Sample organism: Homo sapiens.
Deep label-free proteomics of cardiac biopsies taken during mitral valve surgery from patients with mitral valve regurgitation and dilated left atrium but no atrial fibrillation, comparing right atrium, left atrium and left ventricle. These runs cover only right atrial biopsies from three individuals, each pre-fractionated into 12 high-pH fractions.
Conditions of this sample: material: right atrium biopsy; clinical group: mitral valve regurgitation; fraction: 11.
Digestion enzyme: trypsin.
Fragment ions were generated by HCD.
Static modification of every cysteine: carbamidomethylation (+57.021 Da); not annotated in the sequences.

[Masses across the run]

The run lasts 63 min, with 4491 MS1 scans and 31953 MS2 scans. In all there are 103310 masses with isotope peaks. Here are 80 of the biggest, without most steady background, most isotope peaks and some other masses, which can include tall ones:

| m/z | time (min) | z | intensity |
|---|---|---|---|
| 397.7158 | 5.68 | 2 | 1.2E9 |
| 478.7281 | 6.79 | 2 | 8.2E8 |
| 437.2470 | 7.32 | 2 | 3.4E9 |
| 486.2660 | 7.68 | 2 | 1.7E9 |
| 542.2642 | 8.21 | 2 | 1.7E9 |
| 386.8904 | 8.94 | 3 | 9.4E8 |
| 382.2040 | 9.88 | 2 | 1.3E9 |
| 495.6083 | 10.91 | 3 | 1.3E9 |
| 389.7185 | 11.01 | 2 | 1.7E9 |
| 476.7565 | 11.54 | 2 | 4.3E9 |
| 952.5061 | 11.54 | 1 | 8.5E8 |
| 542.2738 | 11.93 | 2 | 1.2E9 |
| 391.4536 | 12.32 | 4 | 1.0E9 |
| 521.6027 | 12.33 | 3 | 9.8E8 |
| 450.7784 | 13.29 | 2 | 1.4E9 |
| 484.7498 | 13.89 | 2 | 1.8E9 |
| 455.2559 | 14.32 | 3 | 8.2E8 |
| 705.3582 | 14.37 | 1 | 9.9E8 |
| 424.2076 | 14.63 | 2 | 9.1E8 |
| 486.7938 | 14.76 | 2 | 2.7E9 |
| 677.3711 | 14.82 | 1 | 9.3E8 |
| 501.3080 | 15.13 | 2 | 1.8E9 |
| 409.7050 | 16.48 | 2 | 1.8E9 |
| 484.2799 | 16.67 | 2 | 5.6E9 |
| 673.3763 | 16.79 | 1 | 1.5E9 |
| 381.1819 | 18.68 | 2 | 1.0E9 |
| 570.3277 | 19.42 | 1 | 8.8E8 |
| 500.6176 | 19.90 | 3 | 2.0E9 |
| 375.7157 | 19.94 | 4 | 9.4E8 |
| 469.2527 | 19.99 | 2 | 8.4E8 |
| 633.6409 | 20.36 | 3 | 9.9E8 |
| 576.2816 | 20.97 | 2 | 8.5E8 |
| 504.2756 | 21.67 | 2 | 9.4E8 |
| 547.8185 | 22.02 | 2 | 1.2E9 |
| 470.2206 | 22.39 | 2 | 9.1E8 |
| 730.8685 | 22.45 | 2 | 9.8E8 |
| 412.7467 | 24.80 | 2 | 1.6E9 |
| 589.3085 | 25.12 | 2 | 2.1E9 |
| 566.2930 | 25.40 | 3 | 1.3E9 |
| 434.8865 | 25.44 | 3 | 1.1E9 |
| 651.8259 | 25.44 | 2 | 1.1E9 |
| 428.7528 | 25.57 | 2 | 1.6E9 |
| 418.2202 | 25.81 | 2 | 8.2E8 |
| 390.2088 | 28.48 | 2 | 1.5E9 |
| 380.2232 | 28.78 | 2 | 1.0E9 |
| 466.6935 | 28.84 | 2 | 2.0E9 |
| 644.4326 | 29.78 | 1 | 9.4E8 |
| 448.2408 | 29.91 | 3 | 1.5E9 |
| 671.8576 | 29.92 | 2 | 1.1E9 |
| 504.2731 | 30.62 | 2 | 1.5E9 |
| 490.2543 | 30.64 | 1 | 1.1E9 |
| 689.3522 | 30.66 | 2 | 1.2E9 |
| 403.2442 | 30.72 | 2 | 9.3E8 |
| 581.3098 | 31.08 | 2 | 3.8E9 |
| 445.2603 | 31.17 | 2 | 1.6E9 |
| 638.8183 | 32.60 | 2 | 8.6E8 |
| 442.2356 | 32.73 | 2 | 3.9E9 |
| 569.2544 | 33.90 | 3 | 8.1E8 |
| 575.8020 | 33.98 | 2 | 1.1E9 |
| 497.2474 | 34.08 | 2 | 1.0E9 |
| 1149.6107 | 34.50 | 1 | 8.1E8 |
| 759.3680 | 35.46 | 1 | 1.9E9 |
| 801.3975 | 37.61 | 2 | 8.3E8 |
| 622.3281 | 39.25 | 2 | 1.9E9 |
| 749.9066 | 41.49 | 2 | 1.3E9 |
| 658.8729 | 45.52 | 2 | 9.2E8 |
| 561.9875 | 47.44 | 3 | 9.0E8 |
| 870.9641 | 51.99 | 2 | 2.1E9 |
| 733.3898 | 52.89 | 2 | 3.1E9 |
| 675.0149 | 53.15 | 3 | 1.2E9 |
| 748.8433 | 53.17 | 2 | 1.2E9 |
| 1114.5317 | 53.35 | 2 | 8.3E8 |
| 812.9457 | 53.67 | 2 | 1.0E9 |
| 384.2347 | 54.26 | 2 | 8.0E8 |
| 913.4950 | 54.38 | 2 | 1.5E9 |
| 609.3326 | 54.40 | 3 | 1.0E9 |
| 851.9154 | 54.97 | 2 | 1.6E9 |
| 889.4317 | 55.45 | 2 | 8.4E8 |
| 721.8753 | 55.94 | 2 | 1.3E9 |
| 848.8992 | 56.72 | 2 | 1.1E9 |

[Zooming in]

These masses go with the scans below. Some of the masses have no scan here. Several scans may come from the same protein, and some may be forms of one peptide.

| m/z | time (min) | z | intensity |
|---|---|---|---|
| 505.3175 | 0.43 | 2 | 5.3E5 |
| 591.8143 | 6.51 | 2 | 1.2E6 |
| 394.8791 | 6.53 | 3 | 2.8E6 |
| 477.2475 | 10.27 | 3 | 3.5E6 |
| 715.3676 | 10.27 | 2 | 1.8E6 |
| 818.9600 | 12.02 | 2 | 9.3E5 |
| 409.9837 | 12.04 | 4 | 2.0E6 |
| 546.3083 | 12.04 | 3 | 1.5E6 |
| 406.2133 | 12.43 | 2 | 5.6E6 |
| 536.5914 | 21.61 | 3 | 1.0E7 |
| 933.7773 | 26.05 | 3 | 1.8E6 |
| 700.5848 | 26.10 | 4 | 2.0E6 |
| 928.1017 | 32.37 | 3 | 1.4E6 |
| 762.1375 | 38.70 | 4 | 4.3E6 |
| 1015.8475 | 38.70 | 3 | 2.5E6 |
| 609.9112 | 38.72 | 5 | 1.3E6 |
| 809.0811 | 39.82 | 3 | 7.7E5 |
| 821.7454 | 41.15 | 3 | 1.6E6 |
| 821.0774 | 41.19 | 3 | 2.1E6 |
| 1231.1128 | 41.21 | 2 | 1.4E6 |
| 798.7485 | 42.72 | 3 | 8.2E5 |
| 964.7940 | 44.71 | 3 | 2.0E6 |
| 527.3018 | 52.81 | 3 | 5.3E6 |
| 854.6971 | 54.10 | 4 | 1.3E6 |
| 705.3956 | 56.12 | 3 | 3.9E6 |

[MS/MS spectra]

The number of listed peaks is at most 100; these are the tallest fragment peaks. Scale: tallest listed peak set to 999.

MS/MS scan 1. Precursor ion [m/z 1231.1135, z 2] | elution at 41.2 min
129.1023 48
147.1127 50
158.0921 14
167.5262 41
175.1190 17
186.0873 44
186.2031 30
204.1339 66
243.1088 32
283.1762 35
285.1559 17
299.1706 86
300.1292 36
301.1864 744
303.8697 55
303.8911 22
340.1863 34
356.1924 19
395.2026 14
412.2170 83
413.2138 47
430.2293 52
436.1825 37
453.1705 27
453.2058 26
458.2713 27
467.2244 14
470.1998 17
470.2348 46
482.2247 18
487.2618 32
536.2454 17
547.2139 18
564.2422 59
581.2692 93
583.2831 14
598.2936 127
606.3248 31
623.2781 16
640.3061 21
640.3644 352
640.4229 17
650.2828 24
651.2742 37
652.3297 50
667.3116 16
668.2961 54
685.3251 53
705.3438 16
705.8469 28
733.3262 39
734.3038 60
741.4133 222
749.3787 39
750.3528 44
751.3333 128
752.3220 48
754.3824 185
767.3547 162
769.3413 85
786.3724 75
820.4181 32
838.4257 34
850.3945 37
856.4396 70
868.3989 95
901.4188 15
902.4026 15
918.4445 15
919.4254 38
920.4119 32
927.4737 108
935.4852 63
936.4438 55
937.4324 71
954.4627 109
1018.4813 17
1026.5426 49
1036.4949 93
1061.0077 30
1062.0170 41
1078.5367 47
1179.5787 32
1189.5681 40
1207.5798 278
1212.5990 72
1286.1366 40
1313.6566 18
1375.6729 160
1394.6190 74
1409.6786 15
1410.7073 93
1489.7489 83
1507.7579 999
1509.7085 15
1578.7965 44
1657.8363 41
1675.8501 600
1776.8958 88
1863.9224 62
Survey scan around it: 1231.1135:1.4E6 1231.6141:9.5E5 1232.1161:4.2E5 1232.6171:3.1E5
Likeliest peptide: NALGNQSTPAPPTGEVADTPLEPGK, 0.99
From: Transforming acidic coiled-coil-containing protein 2 (TACC2, O95359)
Ions assigned:
* 1507.76 = y15
* 301.19 = y3
* 1675.85 = y17
* 640.36 = y6
* 741.41 = y7
* 754.38 = y15++
* 598.29 = b6
* 954.46 = b10
* 927.47 = y9
* 1410.71 = y14
* 581.27 = b6-NH3
* 1776.90 = y18
* 299.17 = b3
* 769.34 = b8-NH3
* 412.22 = y4-H2O
* 1489.75 = y15-H2O
* 786.37 = b8
* 1212.60 = y12
* 937.43 = b10-NH3
* 856.44 = y8
* 204.13 = y2
* 1863.92 = y19
* 936.44 = b10-H2O
* 668.30 = b7-NH3
* 685.33 = b7
* 430.23 = y4
* 147.11 = y1
* 1026.54 = y10
* 129.10 = y1-H2O
* 413.21 = internal-LGNQ
* 470.23 = b5
* 186.09 = b2
* 1578.80 = y16
* 1657.84 = y17-H2O
* 300.13 = internal-GNQ
* 283.18 = y3-H2O
* 838.43 = y17++
* 340.19 = internal-PLE
* 243.11 = internal-NQ
* 453.21 = b5-NH3
* 356.19 = b4
* 482.22 = internal-PPTGE
* 1313.66 = y13
* 285.16 = internal-LGN
* 667.31 = b7-H2O
* 158.09 = a2

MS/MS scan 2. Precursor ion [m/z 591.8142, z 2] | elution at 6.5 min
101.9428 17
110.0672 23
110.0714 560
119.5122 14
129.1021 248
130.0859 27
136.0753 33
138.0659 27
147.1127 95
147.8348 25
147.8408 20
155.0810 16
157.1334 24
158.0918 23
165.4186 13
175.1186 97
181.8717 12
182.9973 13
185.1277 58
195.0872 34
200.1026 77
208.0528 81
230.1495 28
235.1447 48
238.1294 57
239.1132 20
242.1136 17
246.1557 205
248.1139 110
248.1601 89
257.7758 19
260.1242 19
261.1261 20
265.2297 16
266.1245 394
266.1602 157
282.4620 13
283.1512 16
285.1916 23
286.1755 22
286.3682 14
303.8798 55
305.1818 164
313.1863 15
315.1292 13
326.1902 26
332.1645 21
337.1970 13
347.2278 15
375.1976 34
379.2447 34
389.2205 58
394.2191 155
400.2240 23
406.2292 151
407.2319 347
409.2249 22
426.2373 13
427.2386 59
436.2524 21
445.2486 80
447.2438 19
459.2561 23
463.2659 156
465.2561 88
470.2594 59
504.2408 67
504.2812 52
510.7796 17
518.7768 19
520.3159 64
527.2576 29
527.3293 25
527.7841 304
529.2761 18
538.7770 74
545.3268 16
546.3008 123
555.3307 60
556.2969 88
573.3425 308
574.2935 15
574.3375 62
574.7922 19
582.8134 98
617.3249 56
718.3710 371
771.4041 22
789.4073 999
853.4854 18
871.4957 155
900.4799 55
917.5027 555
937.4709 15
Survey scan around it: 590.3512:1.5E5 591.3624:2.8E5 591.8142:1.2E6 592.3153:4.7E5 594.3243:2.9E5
Likeliest peptide: AGHKATLEEAR, 0.99
From: Puromycin-sensitive aminopeptidase (NPEPPS, P55786)
Ions assigned:
* 789.41 = y7
* 110.07 = immonium H
* 917.50 = y8
* 266.12 = b3
* 718.37 = y6
* 527.78 = y9++
* 246.16 = y2
* 266.16 = internal-HK
* 394.22 = b4
* 248.11 = b3-H2O
* 582.81 = p-H2O++
* 175.12 = y1
* 556.30 = y10++
* 465.26 = b5
* 504.24 = y4
* 238.13 = a3
* 617.32 = y5
* 900.48 = y8-NH3
* 375.20 = y3
* 195.09 = internal-GH
* 459.26 = y8++
* 158.09 = y1-NH3
* 771.40 = y7-H2O
* 286.18 = internal-ATL
* 518.78 = y9-H2O++
* 447.24 = b5-H2O
* 937.47 = b9
* 337.20 = internal-HKA

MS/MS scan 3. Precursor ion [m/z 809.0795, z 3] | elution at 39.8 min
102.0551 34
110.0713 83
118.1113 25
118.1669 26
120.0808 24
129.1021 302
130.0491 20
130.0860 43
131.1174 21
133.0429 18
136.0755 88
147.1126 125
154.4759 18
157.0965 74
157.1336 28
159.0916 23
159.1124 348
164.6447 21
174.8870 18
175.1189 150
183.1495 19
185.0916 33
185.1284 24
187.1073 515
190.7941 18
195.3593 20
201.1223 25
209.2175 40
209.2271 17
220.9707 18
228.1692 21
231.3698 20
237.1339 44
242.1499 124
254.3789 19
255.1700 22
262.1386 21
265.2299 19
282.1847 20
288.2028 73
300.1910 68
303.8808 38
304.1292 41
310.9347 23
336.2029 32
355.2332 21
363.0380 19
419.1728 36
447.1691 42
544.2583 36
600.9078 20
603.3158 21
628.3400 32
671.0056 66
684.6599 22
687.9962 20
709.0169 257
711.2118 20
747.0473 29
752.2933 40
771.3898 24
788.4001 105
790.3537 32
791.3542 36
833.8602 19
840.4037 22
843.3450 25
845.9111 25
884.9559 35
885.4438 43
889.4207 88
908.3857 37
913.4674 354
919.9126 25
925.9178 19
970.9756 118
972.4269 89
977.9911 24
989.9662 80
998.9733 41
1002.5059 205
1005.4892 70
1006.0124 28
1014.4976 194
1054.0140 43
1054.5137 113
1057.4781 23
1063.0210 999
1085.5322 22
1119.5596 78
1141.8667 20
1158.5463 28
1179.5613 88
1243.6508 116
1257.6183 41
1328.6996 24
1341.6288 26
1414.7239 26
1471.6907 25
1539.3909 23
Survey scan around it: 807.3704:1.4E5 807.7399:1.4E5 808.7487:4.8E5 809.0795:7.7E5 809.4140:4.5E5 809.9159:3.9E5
Likeliest peptide: no reliable match

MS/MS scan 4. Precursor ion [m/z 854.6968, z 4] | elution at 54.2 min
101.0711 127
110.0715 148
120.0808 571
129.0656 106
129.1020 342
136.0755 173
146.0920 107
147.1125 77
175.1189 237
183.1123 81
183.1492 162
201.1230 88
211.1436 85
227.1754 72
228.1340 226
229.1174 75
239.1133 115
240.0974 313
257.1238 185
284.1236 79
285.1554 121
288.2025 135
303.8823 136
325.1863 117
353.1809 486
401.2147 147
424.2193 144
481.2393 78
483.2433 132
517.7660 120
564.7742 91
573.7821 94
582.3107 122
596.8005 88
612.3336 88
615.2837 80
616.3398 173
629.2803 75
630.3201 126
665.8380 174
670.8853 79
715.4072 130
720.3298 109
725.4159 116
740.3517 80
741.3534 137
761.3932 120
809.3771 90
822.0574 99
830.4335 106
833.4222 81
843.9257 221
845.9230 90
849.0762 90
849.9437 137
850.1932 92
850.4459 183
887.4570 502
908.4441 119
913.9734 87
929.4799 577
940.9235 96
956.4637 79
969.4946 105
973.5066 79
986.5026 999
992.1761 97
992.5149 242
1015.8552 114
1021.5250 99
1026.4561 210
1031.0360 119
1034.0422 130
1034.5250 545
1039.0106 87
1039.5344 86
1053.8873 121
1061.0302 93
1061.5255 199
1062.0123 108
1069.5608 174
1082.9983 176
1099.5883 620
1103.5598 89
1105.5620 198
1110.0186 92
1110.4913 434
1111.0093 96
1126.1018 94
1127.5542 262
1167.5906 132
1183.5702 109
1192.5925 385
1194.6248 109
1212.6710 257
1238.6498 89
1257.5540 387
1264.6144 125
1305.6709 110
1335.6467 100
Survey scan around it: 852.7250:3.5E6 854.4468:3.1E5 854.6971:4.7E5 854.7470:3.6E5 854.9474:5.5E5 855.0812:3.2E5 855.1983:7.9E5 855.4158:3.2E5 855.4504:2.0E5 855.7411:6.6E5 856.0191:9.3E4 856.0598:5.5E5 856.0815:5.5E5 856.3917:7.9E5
Likeliest peptide: QQLAGEAEISHLALQDPASDKLLGPAGLTWER picked at isotope +1, 0.90
From: Transforming acidic coiled-coil-containing protein 2 (TACC2, O95359)
Ions assigned:
* 986.50 = y9
* 1099.59 = y10
* 929.48 = y8
* 353.18 = b3-NH3
* 240.10 = b2-NH3
* 1212.67 = y11
* 992.51 = y28+++ isotope
* 175.12 = y1
* 843.93 = b16-H2O++
* 257.12 = b2
* 850.45 = p-NH3++++ isotope
* 1069.56 = y20++
* 665.84 = b13-H2O++
* 110.07 = immonium H
* 401.21 = internal-LTW
* 424.22 = b4-NH3
* 849.94 = p-H2O++++
* 1034.04 = y19++
* 101.07 = a1
* 630.32 = b12-H2O++
* 761.39 = y6
* 239.11 = b2-H2O
* 1015.86 = y29+++
* 1194.62 = y22++
* 992.18 = y28+++
* 573.78 = b11-H2O++
* 1126.10 = y21++
* 850.19 = p-NH3++++
* 809.38 = b8-H2O
* 612.33 = internal-PASDKL
* 284.12 = internal-DPA
* 670.89 = y12++
* 481.24 = b5-NH3

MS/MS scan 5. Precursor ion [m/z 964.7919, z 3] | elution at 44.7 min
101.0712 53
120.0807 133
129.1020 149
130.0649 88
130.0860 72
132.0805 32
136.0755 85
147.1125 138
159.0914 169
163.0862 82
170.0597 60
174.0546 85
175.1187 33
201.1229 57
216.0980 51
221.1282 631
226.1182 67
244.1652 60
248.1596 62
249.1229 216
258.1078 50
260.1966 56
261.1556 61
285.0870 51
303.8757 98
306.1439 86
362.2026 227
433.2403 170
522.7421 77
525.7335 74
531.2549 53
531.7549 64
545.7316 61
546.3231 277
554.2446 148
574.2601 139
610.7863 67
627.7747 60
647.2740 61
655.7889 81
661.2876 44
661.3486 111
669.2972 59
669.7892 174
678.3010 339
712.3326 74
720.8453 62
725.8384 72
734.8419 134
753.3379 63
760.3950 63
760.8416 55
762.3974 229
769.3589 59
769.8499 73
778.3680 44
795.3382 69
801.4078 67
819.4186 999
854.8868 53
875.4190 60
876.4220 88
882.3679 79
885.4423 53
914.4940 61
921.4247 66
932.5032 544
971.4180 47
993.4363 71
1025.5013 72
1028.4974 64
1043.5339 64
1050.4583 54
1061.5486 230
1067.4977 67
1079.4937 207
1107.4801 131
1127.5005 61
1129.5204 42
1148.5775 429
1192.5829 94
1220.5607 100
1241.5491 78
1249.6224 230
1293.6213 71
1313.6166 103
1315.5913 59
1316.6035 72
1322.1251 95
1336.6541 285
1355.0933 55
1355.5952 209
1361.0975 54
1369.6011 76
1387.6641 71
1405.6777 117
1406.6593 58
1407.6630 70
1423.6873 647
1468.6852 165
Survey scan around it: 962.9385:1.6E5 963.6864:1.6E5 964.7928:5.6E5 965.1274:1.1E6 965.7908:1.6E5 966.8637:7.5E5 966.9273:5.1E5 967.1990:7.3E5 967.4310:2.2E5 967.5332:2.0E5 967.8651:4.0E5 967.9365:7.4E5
Likeliest peptide: TFGPASISHDNNNISSTSELGTDLANTK picked at isotope +1, 0.99
From: Dystonin (DST, Q03001)
Ions assigned:
* 819.42 = y8
* 1423.69 = y14
* 221.13 = a2
* 932.50 = y9
* 1148.58 = y11
* 678.30 = b13++
* 1336.65 = y13
* 546.32 = y5
* 1061.55 = y10
* 1249.62 = y12
* 762.40 = y7
* 362.20 = y3
* 249.12 = b2
* 1355.60 = b13
* 669.79 = b13-NH3++
* 433.24 = y4
* 1468.69 = b14
* 129.10 = y1-H2O
* 147.11 = y1
* 734.84 = b14++
* 120.08 = immonium F
* 1405.68 = y14-H2O
* 661.35 = y6
* 1322.13 = y26++
* 306.14 = b3
* 1241.55 = b12
* 769.85 = b15-NH3++
* 130.09 = y1-NH3
* 725.84 = b14-H2O++
* 1293.62 = y25++
* 1407.66 = y14-NH3 isotope
* 226.12 = internal-GPA
* 801.41 = y8-H2O
* 1043.53 = y10-H2O
* 248.16 = y2
* 1127.50 = b11
* 914.49 = y9-H2O
* 769.36 = b15-H2O++
* 669.30 = b13-H2O++
* 1406.66 = y14-NH3
* 201.12 = internal-SI
* 216.10 = internal-NT

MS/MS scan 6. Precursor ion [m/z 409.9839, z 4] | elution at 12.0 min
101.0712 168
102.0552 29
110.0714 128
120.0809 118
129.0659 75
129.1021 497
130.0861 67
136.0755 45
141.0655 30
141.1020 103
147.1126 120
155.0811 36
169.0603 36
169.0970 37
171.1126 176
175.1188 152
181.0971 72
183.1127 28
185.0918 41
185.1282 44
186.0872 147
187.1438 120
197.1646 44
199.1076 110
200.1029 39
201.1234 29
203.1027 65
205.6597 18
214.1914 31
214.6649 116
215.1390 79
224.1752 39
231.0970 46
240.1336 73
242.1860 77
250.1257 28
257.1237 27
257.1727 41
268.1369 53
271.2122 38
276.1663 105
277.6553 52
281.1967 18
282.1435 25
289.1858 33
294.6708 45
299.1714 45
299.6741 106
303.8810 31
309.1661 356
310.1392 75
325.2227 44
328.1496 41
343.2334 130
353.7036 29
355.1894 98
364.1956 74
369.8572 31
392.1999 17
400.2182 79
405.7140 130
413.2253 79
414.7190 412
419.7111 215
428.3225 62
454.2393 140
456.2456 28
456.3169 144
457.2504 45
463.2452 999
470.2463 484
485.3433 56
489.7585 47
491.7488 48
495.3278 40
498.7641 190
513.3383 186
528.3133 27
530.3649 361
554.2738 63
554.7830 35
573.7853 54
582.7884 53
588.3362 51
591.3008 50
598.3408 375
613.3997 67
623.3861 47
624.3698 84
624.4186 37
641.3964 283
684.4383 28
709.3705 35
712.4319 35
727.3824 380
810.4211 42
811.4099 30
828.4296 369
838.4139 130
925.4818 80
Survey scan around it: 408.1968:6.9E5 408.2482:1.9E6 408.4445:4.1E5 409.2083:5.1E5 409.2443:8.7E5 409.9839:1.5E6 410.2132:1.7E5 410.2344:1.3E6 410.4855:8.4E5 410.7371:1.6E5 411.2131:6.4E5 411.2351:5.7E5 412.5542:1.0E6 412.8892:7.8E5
Likeliest peptide: KITIGQAPTEKGHTR, 0.99
From: C-1-tetrahydrofolate synthase, cytoplasmic (MTHFD1, P11586)
Ions assigned:
* 463.25 = y8++
* 470.25 = y4
* 414.72 = y7++
* 727.38 = y6
* 598.34 = y5
* 828.43 = y7
* 309.17 = y8+++
* 641.40 = b6
* 498.76 = y9++
* 513.34 = b5
* 171.11 = internal-IG
* 101.07 = immonium Q
* 175.12 = y1
* 186.09 = internal-GQ
* 456.32 = b4
* 454.24 = y8-H2O++
* 343.23 = b3
* 405.71 = y7-H2O++
* 110.07 = immonium H
* 187.14 = internal-IT-CO
* 199.11 = internal-PT
* 299.67 = y5++
* 276.17 = y2
* 141.10 = internal-AP-CO
* 355.19 = y6-H2O++
* 624.37 = b6-NH3
* 925.48 = y8
* 400.22 = internal-TIGQ
* 413.23 = y3
* 215.14 = internal-IT
* 242.19 = b2
* 310.14 = internal-PTE-H2O
* 364.20 = y6++
* 181.10 = internal-PT-H2O
* 613.40 = a6
* 203.10 = internal-TE-CO
* 554.27 = y10-NH3++
* 428.32 = a4
* 485.34 = a5
* 582.79 = y11-NH3++
* 591.30 = y11++
* 623.39 = b6-H2O
* 489.76 = y9-H2O++
* 231.10 = internal-TE
* 299.17 = internal-IGQ
* 325.22 = b3-H2O
* 810.42 = y7-H2O
* 257.17 = b5++
* 328.15 = internal-PTE
* 495.33 = b5-H2O
* 224.18 = b2-H2O
* 200.10 = internal-QA
* 169.10 = internal-AP
* 712.43 = b7
* 709.37 = y6-H2O
* 214.19 = a2
* 811.41 = y7-NH3
* 102.06 = immonium E
* 684.44 = a7
* 456.25 = internal-PTEK
* 257.12 = internal-GQA

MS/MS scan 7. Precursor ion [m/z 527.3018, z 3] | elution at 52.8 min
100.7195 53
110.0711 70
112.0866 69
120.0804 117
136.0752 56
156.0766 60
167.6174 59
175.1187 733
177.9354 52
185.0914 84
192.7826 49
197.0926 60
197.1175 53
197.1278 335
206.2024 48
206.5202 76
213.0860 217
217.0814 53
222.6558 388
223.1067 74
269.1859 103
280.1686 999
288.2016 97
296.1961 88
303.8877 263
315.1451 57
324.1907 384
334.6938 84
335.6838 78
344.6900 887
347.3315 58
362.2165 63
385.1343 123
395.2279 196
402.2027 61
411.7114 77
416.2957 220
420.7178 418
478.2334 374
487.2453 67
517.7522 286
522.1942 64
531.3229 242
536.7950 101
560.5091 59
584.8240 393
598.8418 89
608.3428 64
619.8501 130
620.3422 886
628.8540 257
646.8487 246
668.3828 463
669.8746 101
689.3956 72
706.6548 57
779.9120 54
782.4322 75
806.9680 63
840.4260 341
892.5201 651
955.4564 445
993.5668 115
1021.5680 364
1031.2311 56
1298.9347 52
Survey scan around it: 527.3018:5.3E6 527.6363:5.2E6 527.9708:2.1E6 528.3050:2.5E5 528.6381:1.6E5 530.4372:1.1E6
Likeliest peptide: [Gln->pyro-Glu]-QLVALLRDEDRLR, 0.99
From: Epsin-1 (EPN1, Q9Y6I3)
Ions assigned:
* 280.17 = y4++
* 344.69 = y5++
* 620.34 = y10-NH3++
* 175.12 = y1
* 892.52 = b8
* 584.82 = y9-NH3++
* 222.66 = y3++
* 324.19 = b3
* 1021.57 = b9
* 197.13 = a2
* 628.85 = y10++
* 646.85 = b11++
* 395.23 = b4
* 619.85 = y10-H2O++
* 993.57 = a9
* 669.87 = y11-NH3++
* 536.80 = y8++
* 288.20 = y2
* 296.20 = a3
* 335.68 = y5-H2O++
* 112.09 = immonium R-NH3
* 402.20 = y6++

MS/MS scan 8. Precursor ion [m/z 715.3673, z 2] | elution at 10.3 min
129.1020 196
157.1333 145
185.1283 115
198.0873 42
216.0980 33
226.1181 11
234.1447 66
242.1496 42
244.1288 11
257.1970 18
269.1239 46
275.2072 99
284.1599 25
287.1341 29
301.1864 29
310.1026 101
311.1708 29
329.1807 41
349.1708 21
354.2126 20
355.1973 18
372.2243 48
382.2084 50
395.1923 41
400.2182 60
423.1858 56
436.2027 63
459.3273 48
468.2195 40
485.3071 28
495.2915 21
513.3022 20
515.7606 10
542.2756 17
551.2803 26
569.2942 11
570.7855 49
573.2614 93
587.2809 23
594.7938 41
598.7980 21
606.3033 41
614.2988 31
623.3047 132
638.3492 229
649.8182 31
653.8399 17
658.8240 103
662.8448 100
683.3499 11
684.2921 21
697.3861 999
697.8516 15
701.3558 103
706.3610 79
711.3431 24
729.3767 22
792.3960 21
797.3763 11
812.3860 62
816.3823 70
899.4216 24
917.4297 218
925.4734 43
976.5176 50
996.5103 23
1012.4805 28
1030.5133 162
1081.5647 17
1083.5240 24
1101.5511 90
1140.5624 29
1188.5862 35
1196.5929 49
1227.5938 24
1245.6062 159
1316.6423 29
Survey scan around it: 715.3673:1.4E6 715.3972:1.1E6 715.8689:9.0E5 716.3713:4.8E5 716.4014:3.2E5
Likeliest peptide: LAGSALTDKHSDKS, 0.99
From: Rho guanine nucleotide exchange factor 12 (ARHGEF12, Q9NZN5)
Ions assigned:
* 917.43 = y8
* 1030.51 = y9
* 1245.61 = y12
* 157.13 = a2
* 623.30 = y12++
* 185.13 = b2
* 658.82 = y13++
* 701.36 = y6
* 662.84 = b13++
* 573.26 = y5
* 1101.55 = y10
* 706.36 = p-H2O++
* 816.38 = y7
* 234.14 = y2
* 436.20 = y4
* 400.22 = b5
* 976.52 = b10-H2O
* 382.21 = b5-H2O
* 1196.59 = b12
* 372.22 = a5
* 198.09 = internal-AGS-H2O
* 242.15 = b3
* 594.79 = y11++
* 329.18 = b4
* 468.22 = internal-DKHS
* 1188.59 = y11
* 216.10 = internal-AGS
* 614.30 = y12-H2O++
* 649.82 = y13-H2O++
* 287.13 = internal-AGSA
* 301.19 = a4
* 311.17 = b4-H2O
* 1316.64 = y13
* 485.31 = a6
* 551.28 = y10++
* 1227.59 = y12-H2O
* 899.42 = y8-H2O
* 729.38 = b8
* 495.29 = b6-H2O
* 598.80 = b12++
* 349.17 = y3
* 513.30 = b6
* 542.28 = y10-H2O++
* 653.84 = b13-H2O++
* 1081.56 = b11
* 244.13 = internal-DK
* 683.35 = y6-H2O
* 515.76 = y9++

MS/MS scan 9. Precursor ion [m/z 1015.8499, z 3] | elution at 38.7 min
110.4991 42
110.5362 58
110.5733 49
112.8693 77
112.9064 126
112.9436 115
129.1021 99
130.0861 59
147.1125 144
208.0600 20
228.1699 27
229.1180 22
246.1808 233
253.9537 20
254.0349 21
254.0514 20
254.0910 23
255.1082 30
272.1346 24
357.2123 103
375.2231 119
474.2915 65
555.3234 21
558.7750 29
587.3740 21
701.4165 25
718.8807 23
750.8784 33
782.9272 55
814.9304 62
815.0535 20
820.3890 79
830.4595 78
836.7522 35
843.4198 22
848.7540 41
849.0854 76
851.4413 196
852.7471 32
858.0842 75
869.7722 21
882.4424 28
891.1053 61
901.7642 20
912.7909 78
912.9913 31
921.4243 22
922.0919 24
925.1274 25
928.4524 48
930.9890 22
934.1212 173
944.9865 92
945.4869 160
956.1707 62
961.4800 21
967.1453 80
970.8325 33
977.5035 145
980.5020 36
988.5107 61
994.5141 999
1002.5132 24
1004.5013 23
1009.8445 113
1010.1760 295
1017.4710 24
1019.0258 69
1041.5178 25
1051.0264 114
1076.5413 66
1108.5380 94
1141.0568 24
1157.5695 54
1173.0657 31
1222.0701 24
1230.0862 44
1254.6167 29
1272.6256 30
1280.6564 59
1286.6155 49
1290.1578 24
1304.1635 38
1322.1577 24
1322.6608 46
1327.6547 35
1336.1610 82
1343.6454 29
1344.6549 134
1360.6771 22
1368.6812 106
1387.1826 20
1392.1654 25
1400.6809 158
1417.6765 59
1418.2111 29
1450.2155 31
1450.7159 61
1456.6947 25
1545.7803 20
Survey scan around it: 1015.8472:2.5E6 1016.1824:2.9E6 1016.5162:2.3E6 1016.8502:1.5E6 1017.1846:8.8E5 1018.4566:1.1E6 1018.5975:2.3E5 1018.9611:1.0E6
Likeliest peptide: DRVALSNM[Oxidation]NVIDRKPYPDDENLVEVK, 0.99
From: Puromycin-sensitive aminopeptidase (NPEPPS, P55786) (or a close relative)
Ions assigned:
* 994.51 = p-CH4SO+++
* 1010.18 = p-NH3+++
* 246.18 = y2
* 851.44 = y14++
* 945.49 = y8
* 1400.68 = b24++
* 977.50 = y25+++
* 147.11 = y1
* 1344.65 = b12
* 375.22 = y3
* 1051.03 = b18++
* 1009.84 = p-H2O+++
* 357.21 = y3-H2O
* 129.10 = y1-H2O
* 1108.54 = b19++
* 944.99 = b16++
* 1336.16 = b23++
* 830.46 = y7
* 474.29 = y4
* 814.93 = b14++
* 1450.72 = b25++ isotope
* 130.09 = y1-NH3
* 1280.66 = b12-CH4SO
* 1417.68 = y12
* 1157.57 = y10
* 1286.62 = b22++
* 928.45 = y8-NH3
* 1230.09 = b21++
* 750.88 = b13++
* 1450.22 = b25++
* 1173.07 = b20++
* 255.11 = b2-NH3
* 558.78 = b10++
* 228.17 = y2-H2O
* 1392.17 = b24-NH3++
* 701.42 = y6
* 1017.47 = b9
* 272.13 = b2
* 229.12 = internal-ID
* 587.37 = y5
* 555.32 = b5
* 1545.78 = y13

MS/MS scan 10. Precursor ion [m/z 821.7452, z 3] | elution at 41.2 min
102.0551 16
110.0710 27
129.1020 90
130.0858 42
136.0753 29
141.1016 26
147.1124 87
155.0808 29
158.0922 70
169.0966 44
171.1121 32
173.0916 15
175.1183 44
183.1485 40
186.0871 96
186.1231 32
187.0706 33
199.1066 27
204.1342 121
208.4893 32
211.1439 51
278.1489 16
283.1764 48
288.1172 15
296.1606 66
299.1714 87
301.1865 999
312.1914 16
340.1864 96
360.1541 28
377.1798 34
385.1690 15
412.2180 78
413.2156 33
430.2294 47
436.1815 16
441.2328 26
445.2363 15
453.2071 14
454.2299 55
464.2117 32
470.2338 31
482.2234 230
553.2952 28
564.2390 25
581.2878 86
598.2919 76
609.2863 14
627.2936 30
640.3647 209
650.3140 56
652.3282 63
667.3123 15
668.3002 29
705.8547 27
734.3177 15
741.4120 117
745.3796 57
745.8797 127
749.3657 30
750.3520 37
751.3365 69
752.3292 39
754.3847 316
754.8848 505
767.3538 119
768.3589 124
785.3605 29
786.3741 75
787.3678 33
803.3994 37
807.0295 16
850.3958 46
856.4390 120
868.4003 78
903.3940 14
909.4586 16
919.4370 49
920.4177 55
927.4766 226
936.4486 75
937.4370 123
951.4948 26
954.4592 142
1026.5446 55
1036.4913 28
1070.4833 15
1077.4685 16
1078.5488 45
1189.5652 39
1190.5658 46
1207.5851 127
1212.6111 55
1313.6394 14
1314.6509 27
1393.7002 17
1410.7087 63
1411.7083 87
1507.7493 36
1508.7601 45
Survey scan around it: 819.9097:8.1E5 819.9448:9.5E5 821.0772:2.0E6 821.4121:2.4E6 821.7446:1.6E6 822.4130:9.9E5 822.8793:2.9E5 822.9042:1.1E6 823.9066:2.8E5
Likeliest peptide: NALGNQSTPAPPTGEVADTPLEPGK picked at isotope +2, 0.99
From: Transforming acidic coiled-coil-containing protein 2 (TACC2, O95359)
Ions assigned:
* 301.19 = y3
* 754.88 = y15++ isotope
* 754.38 = y15++
* 482.22 = internal-PPTGE
* 927.48 = y9
* 640.36 = y6
* 954.46 = b10
* 745.88 = y15-H2O++ isotope
* 768.36 = b8-H2O
* 937.44 = b10-NH3
* 204.13 = y2
* 856.44 = y8
* 741.41 = y7
* 186.09 = b2
* 340.19 = internal-PLE
* 129.10 = y1-H2O
* 147.11 = y1
* 299.17 = b3
* 1411.71 = y14 isotope
* 581.29 = internal-PPTGEV
* 412.22 = y4-H2O
* 598.29 = b6
* 936.45 = b10-H2O
* 786.37 = b8
* 158.09 = a2
* 296.16 = internal-PPT
* 1410.71 = y14
* 745.38 = y15-H2O++
* 1026.54 = y10
* 1212.61 = y12
* 211.14 = internal-PL
* 283.18 = y3-H2O
* 430.23 = y4
* 1508.76 = y15 isotope
* 169.10 = internal-PA
* 130.09 = y1-NH3
* 183.15 = internal-PL-CO
* 1507.75 = y15
* 413.22 = internal-LGNQ
* 187.07 = internal-GE
* 171.11 = internal-LG
* 186.12 = y2-H2O
* 470.23 = b5
* 155.08 = internal-PG
* 668.30 = b7-NH3
* 705.85 = y14++
* 199.11 = internal-TP
* 441.23 = internal-TPLE
* 141.10 = internal-PA-CO
* 312.19 = internal-TPL
* 909.46 = y9-H2O
* 102.06 = immonium E
* 278.15 = internal-PPT-H2O
* 288.12 = internal-TGE
* 385.17 = internal-PTGE
* 667.31 = b7-H2O
* 453.21 = b5-NH3

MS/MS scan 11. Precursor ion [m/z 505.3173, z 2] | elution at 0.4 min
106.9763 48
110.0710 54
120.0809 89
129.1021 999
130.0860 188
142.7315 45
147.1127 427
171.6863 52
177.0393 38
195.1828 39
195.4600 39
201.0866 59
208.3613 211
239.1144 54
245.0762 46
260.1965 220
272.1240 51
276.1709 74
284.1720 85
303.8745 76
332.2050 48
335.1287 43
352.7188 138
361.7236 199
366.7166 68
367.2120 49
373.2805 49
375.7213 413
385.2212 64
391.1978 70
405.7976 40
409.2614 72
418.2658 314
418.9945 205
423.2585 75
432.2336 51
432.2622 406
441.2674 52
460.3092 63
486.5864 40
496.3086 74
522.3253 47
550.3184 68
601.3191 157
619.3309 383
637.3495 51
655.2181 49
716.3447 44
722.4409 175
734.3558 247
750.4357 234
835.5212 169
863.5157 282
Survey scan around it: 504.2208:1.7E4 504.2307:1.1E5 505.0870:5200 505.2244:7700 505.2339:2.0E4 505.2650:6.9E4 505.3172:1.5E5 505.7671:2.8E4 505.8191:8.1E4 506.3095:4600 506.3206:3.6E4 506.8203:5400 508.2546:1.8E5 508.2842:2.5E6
Likeliest peptide: RKQHSLLK, 0.90
From: Small ribosomal subunit protein uS19 (RPS15, P62841)
Ions assigned:
* 129.10 = y1-H2O
* 147.11 = y1
* 375.72 = b6++
* 432.26 = b7++
* 418.27 = y7-H2O++
* 863.52 = b7
* 750.44 = b6
* 260.20 = y2
* 130.09 = y1-NH3
* 722.44 = a6
* 835.52 = y7-H2O
* 423.26 = b7-H2O++
* 496.31 = p-H2O++
* 366.72 = b6-H2O++
* 550.32 = b4
* 460.31 = y4
* 110.07 = immonium H
* 637.35 = b5
* 373.28 = y3
* 367.21 = b6-NH3++
* 522.33 = a4

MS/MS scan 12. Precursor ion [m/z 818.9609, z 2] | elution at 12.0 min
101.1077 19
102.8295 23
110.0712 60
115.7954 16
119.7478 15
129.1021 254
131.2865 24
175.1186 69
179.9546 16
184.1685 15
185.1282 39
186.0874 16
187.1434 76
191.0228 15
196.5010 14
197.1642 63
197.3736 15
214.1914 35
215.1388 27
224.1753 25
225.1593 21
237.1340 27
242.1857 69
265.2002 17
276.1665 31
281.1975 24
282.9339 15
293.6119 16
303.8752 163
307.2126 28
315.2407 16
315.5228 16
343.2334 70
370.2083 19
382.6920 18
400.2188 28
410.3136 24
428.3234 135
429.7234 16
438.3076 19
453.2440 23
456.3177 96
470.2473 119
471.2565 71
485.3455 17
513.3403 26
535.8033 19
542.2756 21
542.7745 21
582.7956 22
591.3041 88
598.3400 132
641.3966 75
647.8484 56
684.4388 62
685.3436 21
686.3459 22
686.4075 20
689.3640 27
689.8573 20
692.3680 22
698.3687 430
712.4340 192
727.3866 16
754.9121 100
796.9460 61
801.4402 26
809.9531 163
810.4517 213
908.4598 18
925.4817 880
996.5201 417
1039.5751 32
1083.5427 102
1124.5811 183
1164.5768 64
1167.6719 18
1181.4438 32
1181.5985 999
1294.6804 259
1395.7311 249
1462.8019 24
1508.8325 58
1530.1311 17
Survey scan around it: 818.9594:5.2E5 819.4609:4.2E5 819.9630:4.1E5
The same neutral mass as scan 6, at another charge and at about the same time. Recurring here: that scan's b7, y1, y2, y4, y5, y6, y8 and y11++.
Likeliest peptide: KITIGQAPTEKGHTR, 0.99
From: C-1-tetrahydrofolate synthase, cytoplasmic (MTHFD1, P11586)
Ions assigned:
* 1181.60 = y11
* 925.48 = y8
* 698.37 = y13++
* 996.52 = y9
* 1294.68 = y12
* 1395.73 = y13
* 810.45 = p-NH3++
* 712.43 = b7
* 1124.58 = y10
* 809.95 = p-H2O++
* 428.32 = a4
* 598.34 = y5
* 470.25 = y4
* 754.91 = y14++
* 456.32 = b4
* 591.30 = y11++
* 187.14 = internal-IT-CO
* 641.40 = b6
* 343.23 = b3
* 242.19 = b2
* 175.12 = y1
* 1164.58 = y11-NH3
* 684.44 = a7
* 110.07 = immonium H
* 647.85 = y12++
* 214.19 = a2
* 1039.58 = b10
* 276.17 = y2
* 400.22 = internal-TIGQ
* 689.36 = y13-H2O++
* 215.14 = internal-IT
* 513.34 = b5
* 224.18 = b2-H2O
* 1462.80 = b14
* 582.80 = y11-NH3++
* 225.16 = b2-NH3
* 689.86 = y13-NH3++
* 370.21 = internal-IGQA
* 438.31 = b4-H2O
* 101.11 = a1
* 1167.67 = b11
* 908.46 = y8-NH3
* 485.35 = a5
* 186.09 = internal-GQ
* 315.24 = a3
* 727.39 = y6

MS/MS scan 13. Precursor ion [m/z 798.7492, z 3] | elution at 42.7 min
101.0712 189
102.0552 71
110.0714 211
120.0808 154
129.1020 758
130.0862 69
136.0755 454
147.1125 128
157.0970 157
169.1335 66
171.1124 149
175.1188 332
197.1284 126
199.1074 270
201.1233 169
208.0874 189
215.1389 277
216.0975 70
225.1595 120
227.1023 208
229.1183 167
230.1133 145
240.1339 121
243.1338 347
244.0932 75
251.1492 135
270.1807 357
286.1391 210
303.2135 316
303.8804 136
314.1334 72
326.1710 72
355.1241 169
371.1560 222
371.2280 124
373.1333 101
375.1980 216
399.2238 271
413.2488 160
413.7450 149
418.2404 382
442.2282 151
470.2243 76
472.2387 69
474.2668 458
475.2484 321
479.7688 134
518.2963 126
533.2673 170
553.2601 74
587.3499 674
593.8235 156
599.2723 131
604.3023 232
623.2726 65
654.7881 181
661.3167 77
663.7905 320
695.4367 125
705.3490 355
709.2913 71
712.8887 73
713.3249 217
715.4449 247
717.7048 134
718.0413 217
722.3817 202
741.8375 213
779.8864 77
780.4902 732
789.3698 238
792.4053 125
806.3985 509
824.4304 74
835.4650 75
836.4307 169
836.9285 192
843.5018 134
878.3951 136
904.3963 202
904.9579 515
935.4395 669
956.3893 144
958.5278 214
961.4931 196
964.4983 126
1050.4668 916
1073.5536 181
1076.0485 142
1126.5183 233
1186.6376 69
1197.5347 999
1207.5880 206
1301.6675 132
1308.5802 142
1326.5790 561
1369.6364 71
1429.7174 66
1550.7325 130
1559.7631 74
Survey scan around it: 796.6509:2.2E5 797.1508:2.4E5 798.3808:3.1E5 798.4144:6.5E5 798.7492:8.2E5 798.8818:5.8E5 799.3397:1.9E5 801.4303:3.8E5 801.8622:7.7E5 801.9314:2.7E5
Likeliest peptide: LETQLHLEQDLDDQKIVAER picked at isotope +1, 0.99
From: Dystonin (DST, Q03001)
Ions assigned:
* 587.35 = y5
* 904.96 = y15++
* 474.27 = y4
* 418.24 = b7++
* 705.35 = b6-NH3
* 243.13 = b2
* 175.12 = y1
* 215.14 = a2
* 715.44 = y6
* 604.30 = b10++
* 718.04 = y18+++ isotope
* 375.20 = y3
* 958.53 = y8
* 110.07 = immonium H
* 1207.59 = b10
* 722.38 = b6
* 961.49 = y16++
* 836.93 = y14++ isotope
* 101.07 = immonium Q
* 1073.55 = y9
* 355.12 = internal-EQD-H2O
* 836.43 = y14++
* 413.25 = y7-H2O++
* 593.82 = y10++
* 413.75 = y7-NH3++
* 1076.05 = y18++
* 479.77 = y8++
* 843.50 = y7
* 717.70 = y18+++
* 1301.67 = y11
* 1550.73 = b13
* 964.50 = b8
* 792.41 = p-H2O+++
* 373.13 = internal-EQD
* 779.89 = y13++
* 835.47 = b7
* 326.17 = b3-H2O
* 102.06 = immonium E
* 472.24 = b4
* 1186.64 = y10
* 1429.72 = y12

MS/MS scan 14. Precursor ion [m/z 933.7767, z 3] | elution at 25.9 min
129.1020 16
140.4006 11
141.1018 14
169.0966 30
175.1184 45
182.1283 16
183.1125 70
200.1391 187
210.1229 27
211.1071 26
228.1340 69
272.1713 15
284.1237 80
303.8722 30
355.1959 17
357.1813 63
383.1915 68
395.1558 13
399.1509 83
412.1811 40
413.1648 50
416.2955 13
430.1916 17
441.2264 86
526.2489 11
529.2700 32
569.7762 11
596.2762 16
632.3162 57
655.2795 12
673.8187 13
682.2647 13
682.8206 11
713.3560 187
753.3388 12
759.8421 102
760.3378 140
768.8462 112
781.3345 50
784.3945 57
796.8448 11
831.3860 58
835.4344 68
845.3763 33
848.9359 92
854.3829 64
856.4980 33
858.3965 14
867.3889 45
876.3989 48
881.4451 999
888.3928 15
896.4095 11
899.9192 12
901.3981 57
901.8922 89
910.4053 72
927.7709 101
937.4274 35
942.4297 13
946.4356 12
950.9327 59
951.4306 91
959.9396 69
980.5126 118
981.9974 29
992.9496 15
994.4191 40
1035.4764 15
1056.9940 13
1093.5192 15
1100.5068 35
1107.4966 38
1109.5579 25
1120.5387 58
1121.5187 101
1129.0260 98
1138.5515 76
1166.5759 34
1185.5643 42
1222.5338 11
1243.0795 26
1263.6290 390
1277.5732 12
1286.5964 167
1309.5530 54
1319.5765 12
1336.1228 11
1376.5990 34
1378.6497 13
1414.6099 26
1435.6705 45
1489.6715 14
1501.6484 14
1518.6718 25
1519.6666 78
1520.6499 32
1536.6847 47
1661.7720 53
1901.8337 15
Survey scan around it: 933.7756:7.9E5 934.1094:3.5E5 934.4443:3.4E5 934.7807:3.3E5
Likeliest peptide: QVSDLGSKGEHPEGDPGEVPAPSPQER, 0.99
From: Transforming acidic coiled-coil-containing protein 2 (TACC2, O95359)
Ions assigned:
* 881.45 = y8
* 1263.63 = y12
* 713.36 = y6
* 200.14 = a2
* 1286.60 = y25++
* 760.34 = b15-NH3++
* 980.51 = y9
* 768.85 = b15++
* 759.84 = b15-H2O++
* 927.77 = p-H2O+++
* 1121.52 = b11-NH3
* 1129.03 = y22++
* 951.43 = b19-NH3++
* 901.89 = b18-NH3++
* 441.23 = y8++
* 399.15 = internal-PEGD
* 284.12 = internal-PEG
* 1519.67 = b15-NH3
* 1138.55 = b11
* 910.41 = b18++
* 228.13 = b2
* 959.94 = b19++
* 383.19 = internal-PGEV
* 357.18 = y6++
* 950.93 = b19-H2O++
* 831.39 = y16++
* 1120.54 = b11-H2O
* 901.40 = b18-H2O++
* 632.32 = y12++
* 784.39 = y7
* 1661.77 = y16
* 413.16 = b4-NH3
* 1536.68 = b15
* 175.12 = y1
* 1435.67 = y14
* 1185.56 = y23++
* 412.18 = b4-H2O
* 1100.51 = y21++
* 1166.58 = y11
* 529.27 = y4
* 169.10 = internal-PA
* 210.12 = b2-H2O
* 1243.08 = y24++
* 211.11 = b2-NH3
* 1109.56 = y10
* 1518.67 = b15-H2O
* 430.19 = b4
* 1901.83 = b19-NH3
* 992.95 = y19++
* 1035.48 = b21-NH3++
* 141.10 = internal-PA-CO
* 1378.65 = y13
* 673.82 = b13-H2O++
* 1056.99 = y20++
* 899.92 = y17++
* 1336.12 = y26++
* 682.82 = b13++
* 526.25 = b5-NH3
* 569.78 = b11++

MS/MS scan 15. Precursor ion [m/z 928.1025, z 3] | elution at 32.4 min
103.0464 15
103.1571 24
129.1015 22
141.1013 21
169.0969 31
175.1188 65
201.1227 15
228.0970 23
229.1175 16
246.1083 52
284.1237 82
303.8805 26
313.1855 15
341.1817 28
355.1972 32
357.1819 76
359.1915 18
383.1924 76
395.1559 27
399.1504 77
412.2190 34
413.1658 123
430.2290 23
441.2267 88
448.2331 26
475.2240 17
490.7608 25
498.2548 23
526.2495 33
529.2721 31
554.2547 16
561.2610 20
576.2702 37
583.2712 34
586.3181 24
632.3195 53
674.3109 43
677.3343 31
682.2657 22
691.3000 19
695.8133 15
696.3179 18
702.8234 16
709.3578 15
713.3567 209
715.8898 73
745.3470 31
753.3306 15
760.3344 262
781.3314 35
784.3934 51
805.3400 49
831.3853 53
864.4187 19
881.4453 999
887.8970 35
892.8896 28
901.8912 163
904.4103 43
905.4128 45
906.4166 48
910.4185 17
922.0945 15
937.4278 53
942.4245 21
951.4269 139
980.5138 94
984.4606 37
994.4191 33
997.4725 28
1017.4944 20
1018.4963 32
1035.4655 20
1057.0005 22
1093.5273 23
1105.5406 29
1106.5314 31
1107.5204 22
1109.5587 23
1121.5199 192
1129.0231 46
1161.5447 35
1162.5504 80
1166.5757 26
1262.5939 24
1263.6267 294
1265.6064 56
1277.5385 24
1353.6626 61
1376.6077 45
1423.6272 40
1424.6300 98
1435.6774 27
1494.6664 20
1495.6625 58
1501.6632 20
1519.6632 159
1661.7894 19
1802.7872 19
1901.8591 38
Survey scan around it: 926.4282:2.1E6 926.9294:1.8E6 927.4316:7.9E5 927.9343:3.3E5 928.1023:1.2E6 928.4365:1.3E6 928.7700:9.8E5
Relative to scan 14, the neutral mass is about 17.02 Da lighter. The peaks in common include that scan's y10, y11, y12, y12++, y14, y16++, y20++ and y22++. Shifted by that mass, divided by the ion's charge: that scan's b4 to 413.17, b11 to 1121.52, b11++ to 561.26, b13++ to 674.31, b15 to 1519.66.
Likeliest peptide: [Gln->pyro-Glu]-QVSDLGSKGEHPEGDPGEVPAPSPQER, 0.99
From: Transforming acidic coiled-coil-containing protein 2 (TACC2, O95359)
Ions assigned:
* 881.45 = y8
* 1263.63 = y12
* 760.33 = b15++
* 713.36 = y6
* 1121.52 = b11
* 901.89 = b18++
* 1519.66 = b15
* 951.43 = b19++
* 413.17 = b4
* 980.51 = y9
* 441.23 = y8++
* 284.12 = internal-PEG
* 399.15 = internal-PEGD
* 383.19 = internal-PGEV
* 357.18 = y6++
* 175.12 = y1
* 632.32 = y12++
* 831.39 = y16++
* 784.39 = y7
* 1129.02 = y22++
* 674.31 = b13++
* 1901.86 = b19
* 984.46 = b10
* 583.27 = b6
* 526.25 = b5
* 529.27 = y4
* 169.10 = internal-PA
* 892.89 = b18-H2O++
* 1435.68 = y14
* 395.16 = b4-H2O
* 1166.58 = y11
* 490.76 = y9++
* 1093.53 = a11
* 1109.56 = y10
* 498.25 = a5
* 1057.00 = y20++
* 141.10 = internal-PA-CO
* 942.42 = b19-H2O++
* 561.26 = b11++
* 1035.47 = b21++
* 1501.66 = b15-H2O
* 1802.79 = b18
* 864.42 = y8-NH3
* 229.12 = internal-DL
* 702.82 = b14++
* 201.12 = internal-DL-CO
* 922.09 = p-H2O+++

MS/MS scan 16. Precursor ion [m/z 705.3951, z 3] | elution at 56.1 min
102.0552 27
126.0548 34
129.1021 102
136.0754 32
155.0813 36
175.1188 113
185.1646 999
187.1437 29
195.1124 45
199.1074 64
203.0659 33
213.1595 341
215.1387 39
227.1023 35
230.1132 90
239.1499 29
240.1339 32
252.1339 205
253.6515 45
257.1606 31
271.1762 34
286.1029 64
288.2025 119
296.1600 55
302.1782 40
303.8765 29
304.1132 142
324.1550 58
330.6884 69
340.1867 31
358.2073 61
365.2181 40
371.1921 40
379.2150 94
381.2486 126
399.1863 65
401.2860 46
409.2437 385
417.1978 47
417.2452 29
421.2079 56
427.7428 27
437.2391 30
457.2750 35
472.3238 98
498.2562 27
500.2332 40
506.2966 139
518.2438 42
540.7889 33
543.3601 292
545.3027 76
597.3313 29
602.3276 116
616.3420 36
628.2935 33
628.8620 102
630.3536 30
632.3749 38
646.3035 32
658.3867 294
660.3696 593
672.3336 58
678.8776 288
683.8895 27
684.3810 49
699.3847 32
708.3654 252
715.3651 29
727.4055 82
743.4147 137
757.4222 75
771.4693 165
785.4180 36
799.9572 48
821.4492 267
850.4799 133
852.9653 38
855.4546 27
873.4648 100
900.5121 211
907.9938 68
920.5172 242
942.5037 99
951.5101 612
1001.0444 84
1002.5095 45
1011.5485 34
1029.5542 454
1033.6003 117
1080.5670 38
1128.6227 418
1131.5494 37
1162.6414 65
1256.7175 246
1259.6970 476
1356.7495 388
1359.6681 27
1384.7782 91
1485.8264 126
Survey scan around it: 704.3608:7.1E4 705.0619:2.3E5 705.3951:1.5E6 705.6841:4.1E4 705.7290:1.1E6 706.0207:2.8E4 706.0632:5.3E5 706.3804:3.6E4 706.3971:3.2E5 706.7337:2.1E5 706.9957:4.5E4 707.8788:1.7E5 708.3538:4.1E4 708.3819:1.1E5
Likeliest peptide: LVSDTITQKVEEIDAAILR, 0.99
From: Dystonin (DST, Q03001)
Ions assigned:
* 185.16 = a2
* 951.51 = y17++
* 1029.55 = y9
* 1128.62 = y10
* 213.16 = b2
* 658.39 = y6
* 543.36 = y5
* 1256.72 = y11
* 900.51 = y8
* 771.47 = y7
* 304.11 = internal-SDT
* 743.41 = y13++
* 850.48 = y15++
* 1485.83 = y13
* 288.20 = y2
* 175.12 = y1
* 628.86 = y11++
* 942.50 = y17-H2O++
* 472.32 = y4
* 1384.78 = y12
* 230.11 = internal-TQ
* 1001.04 = y18++
* 907.99 = y16++
* 286.10 = internal-SDT-H2O
* 358.21 = internal-TQK
* 684.38 = y12-NH3++
* 799.96 = y14++
* 417.20 = internal-SDTI
* 401.29 = y3
* 371.19 = internal-IDAA
* 215.14 = internal-TI
* 457.28 = internal-TQKV
* 1011.55 = y9-H2O
* 271.18 = y2-NH3
* 203.07 = internal-SD
* 699.38 = p-H2O+++
* 257.16 = internal-QK
* 187.14 = internal-TI-CO
* 683.89 = y12-H2O++
* 102.06 = immonium E
* 498.26 = b5-H2O

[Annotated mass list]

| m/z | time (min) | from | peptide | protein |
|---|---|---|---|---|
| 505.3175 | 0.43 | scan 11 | RKQHSLLK | RPS15 |
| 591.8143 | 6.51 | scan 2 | AGHKATLEEAR | NPEPPS |
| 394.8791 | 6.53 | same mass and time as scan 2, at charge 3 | AGHKATLEEAR | NPEPPS |
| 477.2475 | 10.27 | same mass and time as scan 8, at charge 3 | LAGSALTDKHSDKS | ARHGEF12 |
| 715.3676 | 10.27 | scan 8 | LAGSALTDKHSDKS | ARHGEF12 |
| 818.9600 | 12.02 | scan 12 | KITIGQAPTEKGHTR | MTHFD1 |
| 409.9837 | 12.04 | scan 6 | KITIGQAPTEKGHTR | MTHFD1 |
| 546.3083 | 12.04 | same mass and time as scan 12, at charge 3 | KITIGQAPTEKGHTR | MTHFD1 |
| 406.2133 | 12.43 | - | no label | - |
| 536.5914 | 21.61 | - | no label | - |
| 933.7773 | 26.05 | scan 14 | QVSDLGSKGEHPEGDPGEVPAPSPQER | TACC2 |
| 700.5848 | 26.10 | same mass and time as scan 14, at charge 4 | QVSDLGSKGEHPEGDPGEVPAPSPQER | TACC2 |
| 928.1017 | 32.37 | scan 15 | [Gln->pyro-Glu]-QVSDLGSKGEHPEGDPGEVPAPSPQER | TACC2 |
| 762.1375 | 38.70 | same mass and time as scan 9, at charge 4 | DRVALSNM[Oxidation]NVIDRKPYPDDENLVEVK | NPEPPS (or a close relative) |
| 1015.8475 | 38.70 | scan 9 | DRVALSNM[Oxidation]NVIDRKPYPDDENLVEVK | NPEPPS (or a close relative) |
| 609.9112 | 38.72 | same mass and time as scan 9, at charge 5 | DRVALSNM[Oxidation]NVIDRKPYPDDENLVEVK | NPEPPS (or a close relative) |
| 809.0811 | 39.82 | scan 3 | no label | - |
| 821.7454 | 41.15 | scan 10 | NALGNQSTPAPPTGEVADTPLEPGK picked at isotope +2 | TACC2 |
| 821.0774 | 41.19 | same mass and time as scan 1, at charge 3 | NALGNQSTPAPPTGEVADTPLEPGK | TACC2 |
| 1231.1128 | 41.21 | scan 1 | NALGNQSTPAPPTGEVADTPLEPGK | TACC2 |
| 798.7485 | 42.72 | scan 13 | LETQLHLEQDLDDQKIVAER picked at isotope +1 | DST |
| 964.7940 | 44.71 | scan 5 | TFGPASISHDNNNISSTSELGTDLANTK picked at isotope +1 | DST |
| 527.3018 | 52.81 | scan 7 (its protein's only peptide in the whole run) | [Gln->pyro-Glu]-QLVALLRDEDRLR | EPN1 (rests on one peptide) |
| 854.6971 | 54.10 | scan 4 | QQLAGEAEISHLALQDPASDKLLGPAGLTWER picked at isotope +1 | TACC2 |
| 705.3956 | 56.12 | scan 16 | LVSDTITQKVEEIDAAILR | DST |

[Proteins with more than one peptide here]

- Scans 1, 4, 10, 14 and 15: 3 peptides of Transforming acidic coiled-coil-containing protein 2 (TACC2, O95359). These scans cover residues 471-497, 1476-1507 and 1673-1697 of its 2948 residues.
- Scans 2 and 9: 2 peptides of Puromycin-sensitive aminopeptidase (NPEPPS, P55786). These scans cover residues 209-234 and 716-726 of its 919 residues. 1 of the peptides could also come from a close relative.
- Scans 5, 13 and 16: 3 peptides of Dystonin (DST, Q03001). These scans cover residues 2722-2749, 3622-3641 and 5811-5829 of its 7570 residues.